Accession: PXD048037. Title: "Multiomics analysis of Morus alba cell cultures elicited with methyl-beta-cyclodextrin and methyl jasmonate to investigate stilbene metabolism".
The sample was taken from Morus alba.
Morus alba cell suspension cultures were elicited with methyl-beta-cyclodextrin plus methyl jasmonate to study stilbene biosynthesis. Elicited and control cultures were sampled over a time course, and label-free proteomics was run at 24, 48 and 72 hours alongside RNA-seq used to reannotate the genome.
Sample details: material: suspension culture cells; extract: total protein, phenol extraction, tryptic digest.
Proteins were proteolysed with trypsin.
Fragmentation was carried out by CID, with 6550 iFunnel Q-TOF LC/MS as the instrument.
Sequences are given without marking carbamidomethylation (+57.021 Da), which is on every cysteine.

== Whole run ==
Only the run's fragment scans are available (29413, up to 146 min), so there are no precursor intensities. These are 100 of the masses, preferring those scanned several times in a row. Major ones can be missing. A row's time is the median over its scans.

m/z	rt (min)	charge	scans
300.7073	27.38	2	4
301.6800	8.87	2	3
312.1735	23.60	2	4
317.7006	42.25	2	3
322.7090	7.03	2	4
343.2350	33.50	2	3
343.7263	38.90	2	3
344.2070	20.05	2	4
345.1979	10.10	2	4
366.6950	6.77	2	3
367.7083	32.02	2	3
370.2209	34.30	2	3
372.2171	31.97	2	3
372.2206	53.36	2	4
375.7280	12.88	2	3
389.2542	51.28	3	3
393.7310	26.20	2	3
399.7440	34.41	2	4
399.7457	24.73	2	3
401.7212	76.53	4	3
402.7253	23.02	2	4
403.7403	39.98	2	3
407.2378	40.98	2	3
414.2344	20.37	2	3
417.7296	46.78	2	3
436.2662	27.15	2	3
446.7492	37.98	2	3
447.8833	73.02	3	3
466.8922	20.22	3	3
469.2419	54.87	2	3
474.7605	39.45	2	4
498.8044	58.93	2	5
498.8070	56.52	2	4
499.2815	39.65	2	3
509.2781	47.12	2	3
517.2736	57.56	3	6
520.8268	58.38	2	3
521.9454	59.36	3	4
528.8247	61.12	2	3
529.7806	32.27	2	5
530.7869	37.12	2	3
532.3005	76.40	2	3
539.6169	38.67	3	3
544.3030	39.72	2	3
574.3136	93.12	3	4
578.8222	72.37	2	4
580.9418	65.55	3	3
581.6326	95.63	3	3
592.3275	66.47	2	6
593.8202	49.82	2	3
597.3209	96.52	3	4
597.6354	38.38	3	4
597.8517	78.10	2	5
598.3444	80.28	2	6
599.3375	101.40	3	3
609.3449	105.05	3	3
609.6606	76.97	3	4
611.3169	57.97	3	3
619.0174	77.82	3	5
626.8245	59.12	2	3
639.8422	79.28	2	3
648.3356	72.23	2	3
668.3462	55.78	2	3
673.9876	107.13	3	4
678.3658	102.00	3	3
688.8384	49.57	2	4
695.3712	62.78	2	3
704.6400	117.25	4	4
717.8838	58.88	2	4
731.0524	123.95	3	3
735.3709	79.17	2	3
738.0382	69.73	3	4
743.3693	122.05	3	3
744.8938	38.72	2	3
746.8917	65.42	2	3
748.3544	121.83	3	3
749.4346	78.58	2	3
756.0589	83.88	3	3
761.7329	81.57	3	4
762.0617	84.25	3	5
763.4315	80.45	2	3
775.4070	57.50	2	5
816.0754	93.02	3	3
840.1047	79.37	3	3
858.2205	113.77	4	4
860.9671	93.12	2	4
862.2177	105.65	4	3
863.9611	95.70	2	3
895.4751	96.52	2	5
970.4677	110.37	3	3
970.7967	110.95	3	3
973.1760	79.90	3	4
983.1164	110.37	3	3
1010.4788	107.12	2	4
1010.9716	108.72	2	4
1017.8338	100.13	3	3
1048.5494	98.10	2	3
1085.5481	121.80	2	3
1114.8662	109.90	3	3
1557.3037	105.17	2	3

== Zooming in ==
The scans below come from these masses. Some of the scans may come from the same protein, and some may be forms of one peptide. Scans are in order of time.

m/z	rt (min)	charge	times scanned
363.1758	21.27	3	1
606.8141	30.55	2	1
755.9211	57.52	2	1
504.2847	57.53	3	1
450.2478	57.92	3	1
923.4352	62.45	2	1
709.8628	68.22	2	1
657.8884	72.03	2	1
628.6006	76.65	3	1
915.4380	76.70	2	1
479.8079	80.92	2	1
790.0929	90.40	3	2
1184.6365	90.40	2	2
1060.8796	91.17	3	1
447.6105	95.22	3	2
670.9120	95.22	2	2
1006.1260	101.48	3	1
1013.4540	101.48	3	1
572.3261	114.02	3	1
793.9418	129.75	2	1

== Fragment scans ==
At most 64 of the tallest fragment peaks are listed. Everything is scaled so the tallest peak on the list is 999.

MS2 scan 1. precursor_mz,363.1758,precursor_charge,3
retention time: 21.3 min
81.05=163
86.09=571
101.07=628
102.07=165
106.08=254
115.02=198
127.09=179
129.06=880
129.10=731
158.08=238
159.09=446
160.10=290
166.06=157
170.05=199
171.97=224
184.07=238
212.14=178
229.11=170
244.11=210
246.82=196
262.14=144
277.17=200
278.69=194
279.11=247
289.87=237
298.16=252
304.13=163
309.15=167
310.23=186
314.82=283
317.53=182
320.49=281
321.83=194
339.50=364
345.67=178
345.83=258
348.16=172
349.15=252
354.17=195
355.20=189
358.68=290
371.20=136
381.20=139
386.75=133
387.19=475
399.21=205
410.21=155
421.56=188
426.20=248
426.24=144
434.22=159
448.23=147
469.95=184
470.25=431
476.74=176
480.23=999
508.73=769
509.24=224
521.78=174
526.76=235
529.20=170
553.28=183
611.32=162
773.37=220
Peak labels: y8++ at 480.23; b2 at 129.06; y9++ at 508.73; y7++ at 387.19; immonium W at 159.09; y4 at 470.25; y9+++ at 339.50; y6++ at 358.68; y8+++ at 320.49; y7 at 773.37; y3 at 399.21; y9-CH4SO++ at 476.74; int(GVM(+15.99)) at 304.13; y8-CH4SO++ at 448.23; y3-H2O at 381.20
Plausible peptides:
1) AGWGVM(+15.99)ASHR	very high
From: phosphopyruvate hydratase (L484_003561, W9RDF9, Morus notabilis)

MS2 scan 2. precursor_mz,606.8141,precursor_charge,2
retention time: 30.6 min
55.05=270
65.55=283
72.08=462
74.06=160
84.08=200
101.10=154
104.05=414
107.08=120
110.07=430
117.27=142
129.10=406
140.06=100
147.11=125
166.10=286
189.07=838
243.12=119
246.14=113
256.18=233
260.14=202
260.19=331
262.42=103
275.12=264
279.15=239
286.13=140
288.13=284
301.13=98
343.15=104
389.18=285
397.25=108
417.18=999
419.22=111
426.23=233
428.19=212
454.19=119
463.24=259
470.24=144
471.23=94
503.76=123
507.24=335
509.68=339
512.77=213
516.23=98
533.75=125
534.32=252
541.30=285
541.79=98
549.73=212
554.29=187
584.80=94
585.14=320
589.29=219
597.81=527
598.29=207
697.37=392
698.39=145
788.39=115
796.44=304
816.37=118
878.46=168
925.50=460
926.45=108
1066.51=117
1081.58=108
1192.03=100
Peak labels: b4 at 417.18; b2 at 189.07; p-H2O++ at 597.81; immonium V at 72.08; y7 at 925.50; immonium H at 110.07; immonium M at 104.05; y1-H2O at 129.10; y5 at 697.37; y2 at 260.19; y6 at 796.44; a4 at 389.18; y9++ at 541.30; b3 at 288.13; y7++ at 463.24; y4 at 534.32; y8++ at 512.77; p-NH3++ at 598.29; a3 at 260.14; immonium K-NH3 at 84.08; b9++ at 533.75; y1 at 147.11; b7 at 816.37; b9 at 1066.51; y9 at 1081.58; y3 at 397.25; int(YH) at 301.13
Plausible peptides:
1) MGVEVYHHLK	very high
From: phosphopyruvate hydratase (L484_003561, W9RDF9, Morus notabilis)

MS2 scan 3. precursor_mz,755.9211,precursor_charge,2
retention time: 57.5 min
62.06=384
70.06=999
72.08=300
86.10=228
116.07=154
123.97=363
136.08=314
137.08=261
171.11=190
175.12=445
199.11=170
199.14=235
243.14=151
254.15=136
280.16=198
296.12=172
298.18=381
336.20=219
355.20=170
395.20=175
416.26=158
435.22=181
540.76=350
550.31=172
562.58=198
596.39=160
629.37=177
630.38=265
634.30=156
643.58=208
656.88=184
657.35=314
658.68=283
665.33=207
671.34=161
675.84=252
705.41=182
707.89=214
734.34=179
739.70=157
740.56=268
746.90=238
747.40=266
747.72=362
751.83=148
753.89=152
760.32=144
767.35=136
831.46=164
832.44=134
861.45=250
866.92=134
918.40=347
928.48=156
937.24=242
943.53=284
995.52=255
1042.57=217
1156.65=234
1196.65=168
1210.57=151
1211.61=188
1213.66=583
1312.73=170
Peak labels: immonium P at 70.06; y12 at 1213.66; y1 at 175.12; b3 at 298.18; immonium V at 72.08; y8 at 943.53; p-NH3++ at 747.40; p-H2O++ at 746.90; y11 at 1156.65; immonium L/I at 86.10; b8-NH3 at 665.33; b3-H2O at 280.16; a2 at 171.11; y13++ at 656.88; y14++ at 705.41; y5 at 629.37; y10++ at 550.31; b4 at 355.20; b2 at 199.11; y13 at 1312.73; y12-NH3 at 1196.65; y3 at 416.26; int(PVG) at 254.15
Plausible peptides:
1) TPVGGGVNSLNVQLR	very high
From: Isocitrate dehydrogenase [NAD] regulatory subunit 1 (L484_006591, W9S8T8, Morus notabilis)

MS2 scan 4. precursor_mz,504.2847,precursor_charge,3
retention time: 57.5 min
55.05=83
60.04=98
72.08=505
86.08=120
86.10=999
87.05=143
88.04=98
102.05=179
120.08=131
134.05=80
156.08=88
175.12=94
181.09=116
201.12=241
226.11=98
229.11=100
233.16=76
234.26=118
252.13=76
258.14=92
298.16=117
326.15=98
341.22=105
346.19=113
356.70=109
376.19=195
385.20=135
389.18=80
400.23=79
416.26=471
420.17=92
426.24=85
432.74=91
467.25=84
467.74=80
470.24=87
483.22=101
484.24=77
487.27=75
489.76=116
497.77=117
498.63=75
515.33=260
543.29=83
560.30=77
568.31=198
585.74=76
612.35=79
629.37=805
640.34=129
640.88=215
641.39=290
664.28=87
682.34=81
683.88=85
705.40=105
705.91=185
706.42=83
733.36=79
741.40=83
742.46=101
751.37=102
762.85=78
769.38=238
Same neutral mass as scan 3, in a different charge state and at about the same time. Shared peaks include that scan's y1, y3, y5 and y14++.
Peak labels: immonium L/I at 86.10; y5 at 629.37; immonium V at 72.08; y3 at 416.26; y4 at 515.33; int(SL) at 201.12; b9 at 769.38; b7 at 568.31; immonium N at 87.05; b2-H2O at 181.09; y14++ at 705.40; b9-H2O at 751.37; y6 at 742.46; immonium S at 60.04; y1 at 175.12; b8 at 682.34; y5-NH3 at 612.35
Plausible peptides:
1) TPVGGGVNSLNVQLR	very high
From: Isocitrate dehydrogenase [NAD] regulatory subunit 1 (L484_006591, W9S8T8, Morus notabilis)

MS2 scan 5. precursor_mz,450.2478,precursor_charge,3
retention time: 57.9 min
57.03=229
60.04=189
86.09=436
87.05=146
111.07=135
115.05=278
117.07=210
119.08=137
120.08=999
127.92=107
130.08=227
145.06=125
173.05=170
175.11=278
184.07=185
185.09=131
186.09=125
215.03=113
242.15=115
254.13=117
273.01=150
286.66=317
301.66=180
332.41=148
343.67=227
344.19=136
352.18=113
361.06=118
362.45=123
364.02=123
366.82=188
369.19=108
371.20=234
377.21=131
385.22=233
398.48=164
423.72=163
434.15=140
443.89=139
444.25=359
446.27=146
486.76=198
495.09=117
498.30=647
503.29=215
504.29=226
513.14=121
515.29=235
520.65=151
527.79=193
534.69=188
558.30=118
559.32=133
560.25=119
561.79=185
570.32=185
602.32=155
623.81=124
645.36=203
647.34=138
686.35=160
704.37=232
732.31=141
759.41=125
Peak labels: immonium F at 120.08; b4 at 498.30; immonium L/I at 86.09; p-H2O+++ at 444.25; y6-H2O++ at 286.66; y1 at 175.11; b7-H2O++ at 371.20; b3 at 385.22; y8 at 704.37; y5 at 503.29; b5 at 645.36; b10-H2O++ at 486.76; immonium S at 60.04; b8++ at 423.72; y8-H2O at 686.35; y4 at 446.27; y7 at 647.34; b7 at 759.41
Plausible peptides:
1) RLDLFGGSGSAIR	very high
From: VQ domain-containing protein (L484_021565, W9RSU9, Morus notabilis)

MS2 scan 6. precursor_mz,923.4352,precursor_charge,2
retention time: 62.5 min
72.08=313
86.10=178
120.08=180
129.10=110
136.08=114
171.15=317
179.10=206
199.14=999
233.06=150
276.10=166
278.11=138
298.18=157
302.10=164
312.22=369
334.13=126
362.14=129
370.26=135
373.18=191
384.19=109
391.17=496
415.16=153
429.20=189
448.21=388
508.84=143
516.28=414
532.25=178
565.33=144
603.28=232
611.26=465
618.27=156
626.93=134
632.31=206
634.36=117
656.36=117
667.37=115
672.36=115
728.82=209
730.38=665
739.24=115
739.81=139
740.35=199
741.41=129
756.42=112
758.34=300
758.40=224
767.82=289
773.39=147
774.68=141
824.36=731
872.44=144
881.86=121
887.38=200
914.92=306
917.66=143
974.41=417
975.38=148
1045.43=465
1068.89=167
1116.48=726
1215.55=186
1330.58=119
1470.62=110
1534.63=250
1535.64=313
Peak labels: b2 at 199.14; y15++ at 824.36; y10 at 1116.48; b7 at 730.38; y5 at 611.26; y9 at 1045.43; y8 at 974.41; b5 at 516.28; y4 at 448.21; b3 at 312.22; a2 at 171.15; immonium V at 72.08; y14 M+1 at 1535.64; p-NH3++ at 914.92; y6 at 758.34; y14++ at 767.82; y14 at 1534.63; y7 at 887.38; y3-H2O at 373.18; y11 at 1215.55; immonium F at 120.08; immonium L/I at 86.10; int(GED) at 302.10; b9 at 872.44; int(M(+15.99)DV) at 362.14; y12 at 1330.58; immonium Y at 136.08
Plausible peptides:
1) VVIGM(+15.99)DVAASEFYGEDK	very high
From: phosphopyruvate hydratase (L484_003561, W9RDF9, Morus notabilis)

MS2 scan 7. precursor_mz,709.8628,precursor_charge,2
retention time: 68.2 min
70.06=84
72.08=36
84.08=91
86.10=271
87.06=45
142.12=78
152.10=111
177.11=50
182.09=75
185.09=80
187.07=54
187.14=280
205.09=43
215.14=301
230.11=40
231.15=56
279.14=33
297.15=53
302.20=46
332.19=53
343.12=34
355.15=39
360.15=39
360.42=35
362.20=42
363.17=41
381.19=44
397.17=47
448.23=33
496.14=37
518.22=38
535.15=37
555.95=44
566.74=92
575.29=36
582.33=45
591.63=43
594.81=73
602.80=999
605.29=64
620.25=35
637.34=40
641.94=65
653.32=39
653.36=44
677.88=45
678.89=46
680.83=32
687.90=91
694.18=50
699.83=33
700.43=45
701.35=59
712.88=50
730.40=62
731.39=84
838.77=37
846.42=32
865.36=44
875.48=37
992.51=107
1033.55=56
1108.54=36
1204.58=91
Peak labels: y11++ at 602.80; b2 at 215.14; a2 at 187.14; immonium L/I at 86.10; y9 at 992.51; y11 at 1204.58; immonium P at 70.06; y7 at 730.40; p-NH3++ at 701.35; y3 at 332.19; immonium N at 87.06; y12++ at 653.32; immonium V at 72.08
Plausible peptides:
1) LTPDFDALDVANK	high
From: a variant or close relative of 50S ribosomal protein L23, chloroplastic (L484_025406, W9R299, Morus notabilis)

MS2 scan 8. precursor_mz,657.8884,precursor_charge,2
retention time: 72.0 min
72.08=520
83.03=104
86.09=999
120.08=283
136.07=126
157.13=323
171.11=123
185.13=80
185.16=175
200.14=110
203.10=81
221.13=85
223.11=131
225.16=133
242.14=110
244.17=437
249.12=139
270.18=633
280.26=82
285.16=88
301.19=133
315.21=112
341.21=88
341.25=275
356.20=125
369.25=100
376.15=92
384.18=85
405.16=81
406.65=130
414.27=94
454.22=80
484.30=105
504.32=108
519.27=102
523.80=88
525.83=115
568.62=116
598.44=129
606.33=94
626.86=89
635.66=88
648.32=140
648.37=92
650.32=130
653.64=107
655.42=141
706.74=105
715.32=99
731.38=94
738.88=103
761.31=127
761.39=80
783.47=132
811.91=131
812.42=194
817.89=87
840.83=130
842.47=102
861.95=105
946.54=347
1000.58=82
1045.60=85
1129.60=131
Peak labels: immonium L/I at 86.09; b3 at 270.18; immonium V at 72.08; y2 at 244.17; y8 at 946.54; a4 at 341.25; y6 at 655.42; y7 at 783.47; immonium Y at 136.07; y3 at 315.21; b4 at 369.25; y9 at 1045.60; b9 at 1000.58
Plausible peptides:
1) VGLVYQINIAPK	high
From: Peroxisomal multifunctional enzyme A (L484_006342, W9S007, Morus notabilis)

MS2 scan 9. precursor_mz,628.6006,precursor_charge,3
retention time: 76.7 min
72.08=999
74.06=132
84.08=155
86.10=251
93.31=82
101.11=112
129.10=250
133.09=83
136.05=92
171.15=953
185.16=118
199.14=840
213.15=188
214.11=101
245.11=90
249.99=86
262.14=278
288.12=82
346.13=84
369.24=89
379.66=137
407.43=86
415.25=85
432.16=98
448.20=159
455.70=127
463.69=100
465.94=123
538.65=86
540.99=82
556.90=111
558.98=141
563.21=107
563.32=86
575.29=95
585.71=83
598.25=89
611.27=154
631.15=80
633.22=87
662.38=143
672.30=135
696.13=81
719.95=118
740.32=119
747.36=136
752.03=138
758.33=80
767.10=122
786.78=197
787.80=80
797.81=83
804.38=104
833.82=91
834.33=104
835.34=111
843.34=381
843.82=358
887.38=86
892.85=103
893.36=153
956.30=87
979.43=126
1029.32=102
Against scan 6, the neutral mass is about 37.92 Da heavier. The peaks in common include scan 6's b2, y4, y5, y6 and y7. Moved by the same mass, divided by the ion's charge: scan 6's y15++ to 843.34.
Peak labels: immonium V at 72.08; a2 at 171.15; b2 at 199.14; y15++ at 843.34; y2 at 262.14; immonium L/I at 86.10; y1-H2O at 129.10; y4 at 448.20; immonium K-NH3 at 84.08; y5 at 611.27; y1++ at 74.06; b10-H2O at 979.43; immonium K at 101.11; y15-H2O++ at 834.33; y7 at 887.38; y6 at 758.33
Plausible peptides:
1) VVIGM(+15.99)DVAASEFYGEDK plus a calcium ion in place of two protons (+37.947 Da), site not determined	high
From: phosphopyruvate hydratase (L484_003561, W9RDF9, Morus notabilis)

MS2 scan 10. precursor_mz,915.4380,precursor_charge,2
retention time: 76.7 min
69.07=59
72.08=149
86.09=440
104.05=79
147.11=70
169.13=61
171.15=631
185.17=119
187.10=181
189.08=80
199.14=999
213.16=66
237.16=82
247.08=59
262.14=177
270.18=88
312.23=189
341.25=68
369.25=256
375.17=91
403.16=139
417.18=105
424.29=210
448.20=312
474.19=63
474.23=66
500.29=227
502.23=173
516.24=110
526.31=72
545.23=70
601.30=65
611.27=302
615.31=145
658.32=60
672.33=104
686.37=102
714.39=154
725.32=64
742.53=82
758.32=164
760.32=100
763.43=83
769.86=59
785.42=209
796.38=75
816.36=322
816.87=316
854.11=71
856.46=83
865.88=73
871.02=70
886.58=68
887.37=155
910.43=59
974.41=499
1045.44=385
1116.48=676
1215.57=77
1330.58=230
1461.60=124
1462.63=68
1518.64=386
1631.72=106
Against scan 6, the neutral mass is about 15.99 Da lighter. Recurring here: that scan's y5, y6, y7, y8, y9, y10, y11 and y12. Moved by the same mass, divided by the ion's charge: that scan's b5 to 500.29, b7 to 714.39, b9 to 856.46, y14 to 1518.64, y15++ to 816.36.
Peak labels: b2 at 199.14; y10 at 1116.48; a2 at 171.15; y8 at 974.41; immonium L/I at 86.09; y14 at 1518.64; y9 at 1045.44; y15++ at 816.36; y4 at 448.20; y5 at 611.27; b4 at 369.25; y12 at 1330.58; b5 at 500.29; b8 at 785.42; b3 at 312.23; y2 at 262.14; y6 at 758.32; y7 at 887.37; b7 at 714.39; immonium V at 72.08; b6 at 615.31; int(GMDV) at 403.16; y13 at 1461.60; y15 at 1631.72; int(IGMD) at 417.18; int(VIG) at 270.18; b9 at 856.46; y11 at 1215.57; y1 at 147.11; int(VI) at 213.16
Plausible peptides:
1) VVIGMDVAASEFYGEDK	very high
From: phosphopyruvate hydratase (L484_003561, W9RDF9, Morus notabilis)

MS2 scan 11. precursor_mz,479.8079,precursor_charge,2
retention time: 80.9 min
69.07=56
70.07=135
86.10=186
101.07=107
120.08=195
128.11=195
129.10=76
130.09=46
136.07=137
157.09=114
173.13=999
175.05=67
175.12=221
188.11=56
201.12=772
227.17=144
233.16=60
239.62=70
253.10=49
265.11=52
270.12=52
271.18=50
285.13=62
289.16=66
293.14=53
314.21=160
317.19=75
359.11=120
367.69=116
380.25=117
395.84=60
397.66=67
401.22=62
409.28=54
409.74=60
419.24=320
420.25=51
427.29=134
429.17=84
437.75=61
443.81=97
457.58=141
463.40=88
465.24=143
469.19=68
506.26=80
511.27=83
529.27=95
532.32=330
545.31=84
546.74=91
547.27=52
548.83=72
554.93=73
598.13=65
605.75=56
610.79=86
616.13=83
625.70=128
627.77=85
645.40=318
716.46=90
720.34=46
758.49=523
Peak labels: a2 at 173.13; b2 at 201.12; y6 at 758.49; y4 at 532.32; y3 at 419.24; y5 at 645.40; y1 at 175.12; immonium F at 120.08; immonium L/I at 86.10; b3 at 314.21; int(LI) at 227.17; immonium P at 70.07; b4 at 427.29; b4-H2O at 409.28
Plausible peptides:
1) TVLIIPFR	very high
From: Nicalin (L484_016307, W9S647, Morus notabilis)

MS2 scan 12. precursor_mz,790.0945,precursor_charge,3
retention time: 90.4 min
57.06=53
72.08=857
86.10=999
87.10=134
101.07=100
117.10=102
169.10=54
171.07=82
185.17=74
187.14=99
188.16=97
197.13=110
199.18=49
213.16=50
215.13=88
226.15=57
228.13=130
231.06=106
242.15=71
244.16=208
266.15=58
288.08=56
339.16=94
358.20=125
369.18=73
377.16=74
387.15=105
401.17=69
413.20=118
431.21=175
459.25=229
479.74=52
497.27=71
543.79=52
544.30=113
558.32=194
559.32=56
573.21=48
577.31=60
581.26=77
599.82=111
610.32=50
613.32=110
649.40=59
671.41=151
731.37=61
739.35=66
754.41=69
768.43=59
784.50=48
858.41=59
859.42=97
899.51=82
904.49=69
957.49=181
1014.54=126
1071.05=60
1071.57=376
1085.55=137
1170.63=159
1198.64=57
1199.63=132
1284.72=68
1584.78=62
Peak labels: immonium L/I at 86.10; immonium V at 72.08; y10 at 1071.57; y4 at 459.25; y2 at 244.16; y5 at 558.32; b9 at 957.49; b4 at 431.21; y11 at 1170.63; y6 at 671.41; b10 at 1085.55; immonium L/I M+1 at 87.10; int(QV) at 228.13; y9 at 1014.54; y3 at 358.20; b4-H2O at 413.20; b5 at 544.30; b2-H2O at 197.13; int(DD) at 231.06; immonium Q at 101.07; y8 at 899.51; int(IV-CO) at 185.17; int(QI) at 242.15; y17-NH3++ at 904.49; b15 at 1584.78; y11-NH3++ at 577.31; b8 at 858.41; b11 at 1198.64; y2-H2O at 226.15; int(GDD) at 288.08; int(IV) at 213.16; y7 at 784.50
Plausible peptides:
1) LTSEIGEQVQIVGDDLLVTNPK	very high
From: phosphopyruvate hydratase (L484_003561, W9RDF9, Morus notabilis)

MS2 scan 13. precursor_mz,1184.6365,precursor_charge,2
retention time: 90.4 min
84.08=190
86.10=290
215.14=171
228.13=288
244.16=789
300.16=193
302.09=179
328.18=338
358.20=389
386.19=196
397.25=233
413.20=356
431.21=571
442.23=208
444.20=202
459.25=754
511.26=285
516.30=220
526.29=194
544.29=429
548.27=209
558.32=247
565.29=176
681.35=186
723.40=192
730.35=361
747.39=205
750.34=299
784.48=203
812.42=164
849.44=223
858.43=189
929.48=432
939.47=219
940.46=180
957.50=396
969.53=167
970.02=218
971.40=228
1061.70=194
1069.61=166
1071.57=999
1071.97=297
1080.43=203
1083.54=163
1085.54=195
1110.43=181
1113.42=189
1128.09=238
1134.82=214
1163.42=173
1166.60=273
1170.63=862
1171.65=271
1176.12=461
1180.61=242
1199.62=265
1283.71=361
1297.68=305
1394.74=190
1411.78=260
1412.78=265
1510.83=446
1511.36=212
The same neutral mass as scan 12, at another charge and at about the same time. The peaks in common include that scan's b10, y2, y3, y4, y5, y7, y10 and y11.
Peak labels: y10 at 1071.57; y11 at 1170.63; y2 at 244.16; y4 at 459.25; b4 at 431.21; p-NH3++ at 1176.12; y14 at 1510.83; b5 at 544.29; y3 at 358.20; b7 at 730.35; y12 at 1283.71; b4-H2O at 413.20; b12 at 1297.68; immonium L/I at 86.10; int(QV) at 228.13; y13 M+1 at 1412.78; y13 at 1411.78; y5 at 558.32; b11-H2O at 1180.61; y21++ at 1128.09; a5 at 516.30; b9-H2O at 939.47; y18++ M+1 at 970.02; y4-NH3 at 442.23; y7 at 784.48; b10 at 1085.54; b5-H2O at 526.29; y13-NH3 at 1394.74; b9-NH3 at 940.46; b2 at 215.14; y18++ at 969.53
Plausible peptides:
1) LTSEIGEQVQIVGDDLLVTNPK	very high
From: phosphopyruvate hydratase (L484_003561, W9RDF9, Morus notabilis)

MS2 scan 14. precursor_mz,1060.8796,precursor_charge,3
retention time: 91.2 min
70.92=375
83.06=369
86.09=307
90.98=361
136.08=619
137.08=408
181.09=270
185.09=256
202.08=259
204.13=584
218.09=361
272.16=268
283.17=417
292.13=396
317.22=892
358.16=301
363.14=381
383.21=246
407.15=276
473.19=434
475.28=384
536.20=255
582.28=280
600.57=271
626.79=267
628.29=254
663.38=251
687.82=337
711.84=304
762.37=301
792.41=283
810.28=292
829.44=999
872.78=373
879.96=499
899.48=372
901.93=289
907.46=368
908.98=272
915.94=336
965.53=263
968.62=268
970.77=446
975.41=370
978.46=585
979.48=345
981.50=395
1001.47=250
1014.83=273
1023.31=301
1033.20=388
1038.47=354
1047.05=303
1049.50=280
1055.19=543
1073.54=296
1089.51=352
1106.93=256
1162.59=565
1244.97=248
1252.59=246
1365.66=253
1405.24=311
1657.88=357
Peak labels: -
Plausible peptides: unidentified

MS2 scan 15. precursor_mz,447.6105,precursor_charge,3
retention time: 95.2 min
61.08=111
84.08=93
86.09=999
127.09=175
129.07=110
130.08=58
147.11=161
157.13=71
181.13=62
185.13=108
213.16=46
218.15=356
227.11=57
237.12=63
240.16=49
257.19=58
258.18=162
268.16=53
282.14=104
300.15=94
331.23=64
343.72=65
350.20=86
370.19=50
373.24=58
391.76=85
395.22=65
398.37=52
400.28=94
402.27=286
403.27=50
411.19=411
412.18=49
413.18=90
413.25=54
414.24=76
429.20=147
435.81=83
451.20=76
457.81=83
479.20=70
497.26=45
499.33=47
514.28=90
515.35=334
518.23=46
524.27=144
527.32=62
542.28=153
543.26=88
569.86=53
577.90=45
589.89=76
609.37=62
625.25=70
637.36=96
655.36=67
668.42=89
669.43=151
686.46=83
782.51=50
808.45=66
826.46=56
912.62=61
Peak labels: immonium L/I at 86.09; b4-H2O at 411.19; y2 at 218.15; y5 at 515.35; y4 at 402.27; y5++ at 258.18; y1 at 147.11; b5 at 542.28; y6-NH3 at 669.43; b4 at 429.20; b5-H2O at 524.27; int(IA) at 185.13; b3-H2O at 282.14; b6-H2O at 637.36; b3 at 300.15; y7++ at 400.28; immonium K-NH3 at 84.08; a5 at 514.28; y7-NH3++ at 391.76; y6 at 686.46; b6 at 655.36; b7-H2O at 808.45; y3 at 331.23; y8 at 912.62; y1-NH3 at 130.08; b7 at 826.46; y7-NH3 at 782.51
Plausible peptides:
1) EGLELLK(+43.01)IAIAK	high
From: phosphopyruvate hydratase (L484_003561, W9RDF9, Morus notabilis)

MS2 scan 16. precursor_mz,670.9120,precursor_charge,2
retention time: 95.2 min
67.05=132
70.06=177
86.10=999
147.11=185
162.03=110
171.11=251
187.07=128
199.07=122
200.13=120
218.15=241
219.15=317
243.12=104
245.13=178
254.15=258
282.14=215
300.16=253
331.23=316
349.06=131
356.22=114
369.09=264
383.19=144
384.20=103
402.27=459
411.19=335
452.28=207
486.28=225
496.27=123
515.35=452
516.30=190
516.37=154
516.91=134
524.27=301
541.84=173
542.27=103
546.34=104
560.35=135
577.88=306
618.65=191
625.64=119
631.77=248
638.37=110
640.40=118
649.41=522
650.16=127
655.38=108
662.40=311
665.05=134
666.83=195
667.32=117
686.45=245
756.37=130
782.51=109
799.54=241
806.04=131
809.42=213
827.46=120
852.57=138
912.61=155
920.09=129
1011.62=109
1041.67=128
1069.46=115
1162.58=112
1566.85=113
The same neutral mass as scan 15, in a different charge state and at about the same time. Recurring here: scan 15's b6, y1, y2, y3, y4, y5, y6 and y8.
Peak labels: immonium L/I at 86.10; y4 at 402.27; y5 at 515.35; b4-H2O at 411.19; y3 at 331.23; p-NH3++ at 662.40; y10++ at 577.88; b5-H2O at 524.27; b3 at 300.16; y6 at 686.45; y2 at 218.15; y7 at 799.54; b3-H2O at 282.14; y1 at 147.11; y8 at 912.61; y9 at 1041.67; b2 at 187.07; int(LEL) at 356.22; y7-NH3 at 782.51; b6 at 655.38; b5 at 542.27
Plausible peptides:
1) EGLELLK(+43.01)IAIAK	high
From: phosphopyruvate hydratase (L484_003561, W9RDF9, Morus notabilis)

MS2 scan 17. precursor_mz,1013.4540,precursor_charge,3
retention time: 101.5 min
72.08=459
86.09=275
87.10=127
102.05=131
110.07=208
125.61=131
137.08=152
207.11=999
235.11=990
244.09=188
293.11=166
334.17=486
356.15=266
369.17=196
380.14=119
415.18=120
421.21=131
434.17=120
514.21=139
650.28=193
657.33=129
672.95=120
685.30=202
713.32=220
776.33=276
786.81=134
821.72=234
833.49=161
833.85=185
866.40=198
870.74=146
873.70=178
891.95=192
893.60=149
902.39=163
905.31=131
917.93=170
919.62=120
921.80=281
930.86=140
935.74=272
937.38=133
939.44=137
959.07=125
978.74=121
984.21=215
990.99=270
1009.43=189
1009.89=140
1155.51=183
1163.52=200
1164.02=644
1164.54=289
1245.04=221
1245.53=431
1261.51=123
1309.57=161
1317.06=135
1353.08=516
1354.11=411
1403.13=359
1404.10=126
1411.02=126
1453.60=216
Peak labels: a2 at 207.11; b2 at 235.11; y22++ at 1353.08; b3 at 334.17; immonium V at 72.08; immonium L/I at 86.09; y20++ at 1245.04; y11 at 1453.60; immonium H at 110.07; y19++ at 1163.52; y22+++ at 902.39; y21++ at 1309.57; immonium E at 102.05; b4 at 421.21; int(SEY) at 380.14
Plausible peptides:
1) SFVSEYPIVSIEDPFDQDDWEHYAK, carrying a sodium ion in place of a proton (+21.982 Da) at an undetermined site	low
From: phosphopyruvate hydratase (L484_003561, W9RDF9, Morus notabilis), if the peptide is right

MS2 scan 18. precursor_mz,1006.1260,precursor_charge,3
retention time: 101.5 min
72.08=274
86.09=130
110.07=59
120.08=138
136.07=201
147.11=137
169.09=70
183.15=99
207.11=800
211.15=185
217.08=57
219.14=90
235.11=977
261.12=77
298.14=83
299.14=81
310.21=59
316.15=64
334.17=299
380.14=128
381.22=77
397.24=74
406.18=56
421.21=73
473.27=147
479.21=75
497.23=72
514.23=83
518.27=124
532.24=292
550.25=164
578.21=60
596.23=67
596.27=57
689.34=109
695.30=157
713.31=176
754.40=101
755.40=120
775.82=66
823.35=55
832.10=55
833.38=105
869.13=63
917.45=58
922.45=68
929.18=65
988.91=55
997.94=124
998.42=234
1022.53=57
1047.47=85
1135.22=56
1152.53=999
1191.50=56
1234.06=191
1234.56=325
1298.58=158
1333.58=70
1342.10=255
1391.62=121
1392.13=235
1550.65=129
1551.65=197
Peak labels: y19++ at 1152.53; b2 at 235.11; a2 at 207.11; y20++ M+1 at 1234.56; b3 at 334.17; y8++ at 532.24; immonium V at 72.08; y22++ at 1342.10; y23++ M+1 at 1392.13; immonium Y at 136.07; y12 M+1 at 1551.65; y20++ at 1234.06; int(PI) at 211.15; b6 at 713.31; b5 at 550.25; y21++ at 1298.58; b6-H2O at 695.30; int(YPIV) at 473.27; immonium F at 120.08; y1 at 147.11; immonium L/I at 86.09; y12 at 1550.65; int(SEY) at 380.14; y16++ at 997.94; y4 at 518.27; y23++ at 1391.62; y6 at 833.38; int(PI-CO) at 183.15; y17++ at 1047.47; int(VSE-H2O) at 298.14; y3 at 381.22; int(VSEY) at 479.21; int(PIVS) at 397.24; b4 at 421.21; y22-NH3++ at 1333.58; y12++ at 775.82; int(VSE) at 316.15; int(PIV) at 310.21; immonium H at 110.07; b9 at 1022.53; y9++ at 596.27; y9 at 1191.50; y16-H2O++ at 988.91
Plausible peptides:
1) SFVSEYPIVSIEDPFDQDDWEHYAK	very high
From: phosphopyruvate hydratase (L484_003561, W9RDF9, Morus notabilis)

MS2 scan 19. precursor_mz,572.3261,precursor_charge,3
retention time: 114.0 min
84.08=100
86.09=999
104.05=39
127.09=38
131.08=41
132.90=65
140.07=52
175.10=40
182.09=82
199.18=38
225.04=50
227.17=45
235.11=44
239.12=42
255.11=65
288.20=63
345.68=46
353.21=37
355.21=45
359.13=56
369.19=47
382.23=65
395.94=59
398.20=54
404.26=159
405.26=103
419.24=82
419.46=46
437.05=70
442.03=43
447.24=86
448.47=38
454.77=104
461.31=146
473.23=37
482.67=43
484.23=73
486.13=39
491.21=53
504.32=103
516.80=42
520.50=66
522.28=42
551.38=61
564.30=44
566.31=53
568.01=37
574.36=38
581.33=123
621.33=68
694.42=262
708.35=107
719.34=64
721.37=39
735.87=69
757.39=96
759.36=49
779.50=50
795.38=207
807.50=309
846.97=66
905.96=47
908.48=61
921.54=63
Peak labels: immonium L/I at 86.09; b8 at 807.50; b7 at 694.42; y7 at 795.38; b8++ at 404.26; b6 at 581.33; y6 at 708.35; b10++ at 504.32; immonium K-NH3 at 84.08; y3 at 419.24; y5 at 621.33; y2 at 288.20; y8 at 908.48; y7++ at 398.20; y6-H2O++ at 345.68; immonium M at 104.05
Plausible peptides:
1) KANPVALLLSSAMMLR	very high
From: Isocitrate dehydrogenase [NAD] regulatory subunit 1 (L484_006591, W9S8T8, Morus notabilis)

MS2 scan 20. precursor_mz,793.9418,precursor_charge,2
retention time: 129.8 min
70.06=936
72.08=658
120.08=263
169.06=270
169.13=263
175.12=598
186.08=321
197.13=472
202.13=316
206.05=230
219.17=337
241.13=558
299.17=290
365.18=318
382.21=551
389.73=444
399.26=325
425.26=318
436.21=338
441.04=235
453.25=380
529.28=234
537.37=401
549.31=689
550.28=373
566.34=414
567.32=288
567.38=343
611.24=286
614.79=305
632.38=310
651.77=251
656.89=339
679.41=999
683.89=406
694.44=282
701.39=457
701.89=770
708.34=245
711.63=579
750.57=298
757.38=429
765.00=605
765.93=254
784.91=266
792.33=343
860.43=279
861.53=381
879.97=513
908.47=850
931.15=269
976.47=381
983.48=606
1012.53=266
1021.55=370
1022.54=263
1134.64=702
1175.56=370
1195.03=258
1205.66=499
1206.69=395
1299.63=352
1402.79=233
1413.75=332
Relative to scan 19, the neutral mass is about 128.09 Da lighter. Recurring here: that scan's y6 and y8. Moved by the same mass: scan 19's b6 to 453.25 (b5 here), b7 to 566.34 (b6 here), b8 to 679.41 (b7 here).
Peak labels: b7 at 679.41; immonium P at 70.06; y8 at 908.47; y13++ M+1 at 701.89; y10 at 1134.64; b6-NH3 at 549.31; immonium V at 72.08; y1 at 175.12; b4 at 382.21; y11 at 1205.66; y13++ at 701.39; b6 at 566.34; b9-H2O at 861.53; b5 at 453.25; y4 at 550.28; y9 at 1021.55; b4-NH3 at 365.18; y6 at 708.34
Plausible peptides:
1) ANPVALLLSSAMMLR	very high
From: Isocitrate dehydrogenase [NAD] regulatory subunit 1 (L484_006591, W9S8T8, Morus notabilis)

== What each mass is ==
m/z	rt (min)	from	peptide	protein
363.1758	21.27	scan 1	AGWGVM(+15.99)ASHR	phosphopyruvate hydratase (W9RDF9)
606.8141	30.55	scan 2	MGVEVYHHLK	phosphopyruvate hydratase (W9RDF9)
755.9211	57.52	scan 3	TPVGGGVNSLNVQLR	Isocitrate dehydrogenase [NAD] regulatory subunit 1 (W9S8T8)
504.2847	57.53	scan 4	TPVGGGVNSLNVQLR	Isocitrate dehydrogenase [NAD] regulatory subunit 1 (W9S8T8)
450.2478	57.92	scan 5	RLDLFGGSGSAIR	VQ domain-containing protein (W9RSU9)
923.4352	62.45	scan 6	VVIGM(+15.99)DVAASEFYGEDK	phosphopyruvate hydratase (W9RDF9)
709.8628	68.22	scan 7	LTPDFDALDVANK	a variant or close relative of 50S ribosomal protein L23, chloroplastic (W9R299)
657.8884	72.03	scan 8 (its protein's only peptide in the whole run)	VGLVYQINIAPK	Peroxisomal multifunctional enzyme A (W9S007) (rests on one peptide)
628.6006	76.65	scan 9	VVIGM(+15.99)DVAASEFYGEDK with a calcium ion in place of two protons (+37.947 Da) (unlocalised)	phosphopyruvate hydratase (W9RDF9)
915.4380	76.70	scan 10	VVIGMDVAASEFYGEDK	phosphopyruvate hydratase (W9RDF9)
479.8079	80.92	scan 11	TVLIIPFR	Nicalin (W9S647)
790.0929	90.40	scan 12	LTSEIGEQVQIVGDDLLVTNPK	phosphopyruvate hydratase (W9RDF9)
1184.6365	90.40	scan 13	LTSEIGEQVQIVGDDLLVTNPK	phosphopyruvate hydratase (W9RDF9)
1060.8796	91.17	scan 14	unknown	-
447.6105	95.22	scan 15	EGLELLK(+43.01)IAIAK	phosphopyruvate hydratase (W9RDF9)
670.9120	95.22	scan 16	EGLELLK(+43.01)IAIAK	phosphopyruvate hydratase (W9RDF9)
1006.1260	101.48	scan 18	SFVSEYPIVSIEDPFDQDDWEHYAK	phosphopyruvate hydratase (W9RDF9)
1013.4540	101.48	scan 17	SFVSEYPIVSIEDPFDQDDWEHYAK with a sodium ion in place of a proton (+21.982 Da); the site is not settled (only a guess)	phosphopyruvate hydratase (W9RDF9), if the peptide is right
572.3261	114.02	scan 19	KANPVALLLSSAMMLR	Isocitrate dehydrogenase [NAD] regulatory subunit 1 (W9S8T8)
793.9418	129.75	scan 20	ANPVALLLSSAMMLR	Isocitrate dehydrogenase [NAD] regulatory subunit 1 (W9S8T8)

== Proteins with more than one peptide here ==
- Scans 1, 2, 6, 9, 10, 12, 13, 15, 16 and 18: 6 peptides of phosphopyruvate hydratase (L484_003561, W9RDF9, Morus notabilis). These scans cover residues 189-198, 227-238, 245-261, 289-335 and 372-381 of its 444 residues. Scan 17 may belong here too.
- Scans 3, 4, 19 and 20: 3 peptides of Isocitrate dehydrogenase [NAD] regulatory subunit 1 (L484_006591, W9S8T8, Morus notabilis). These scans cover residues 101-115 and 304-319 of its 366 residues.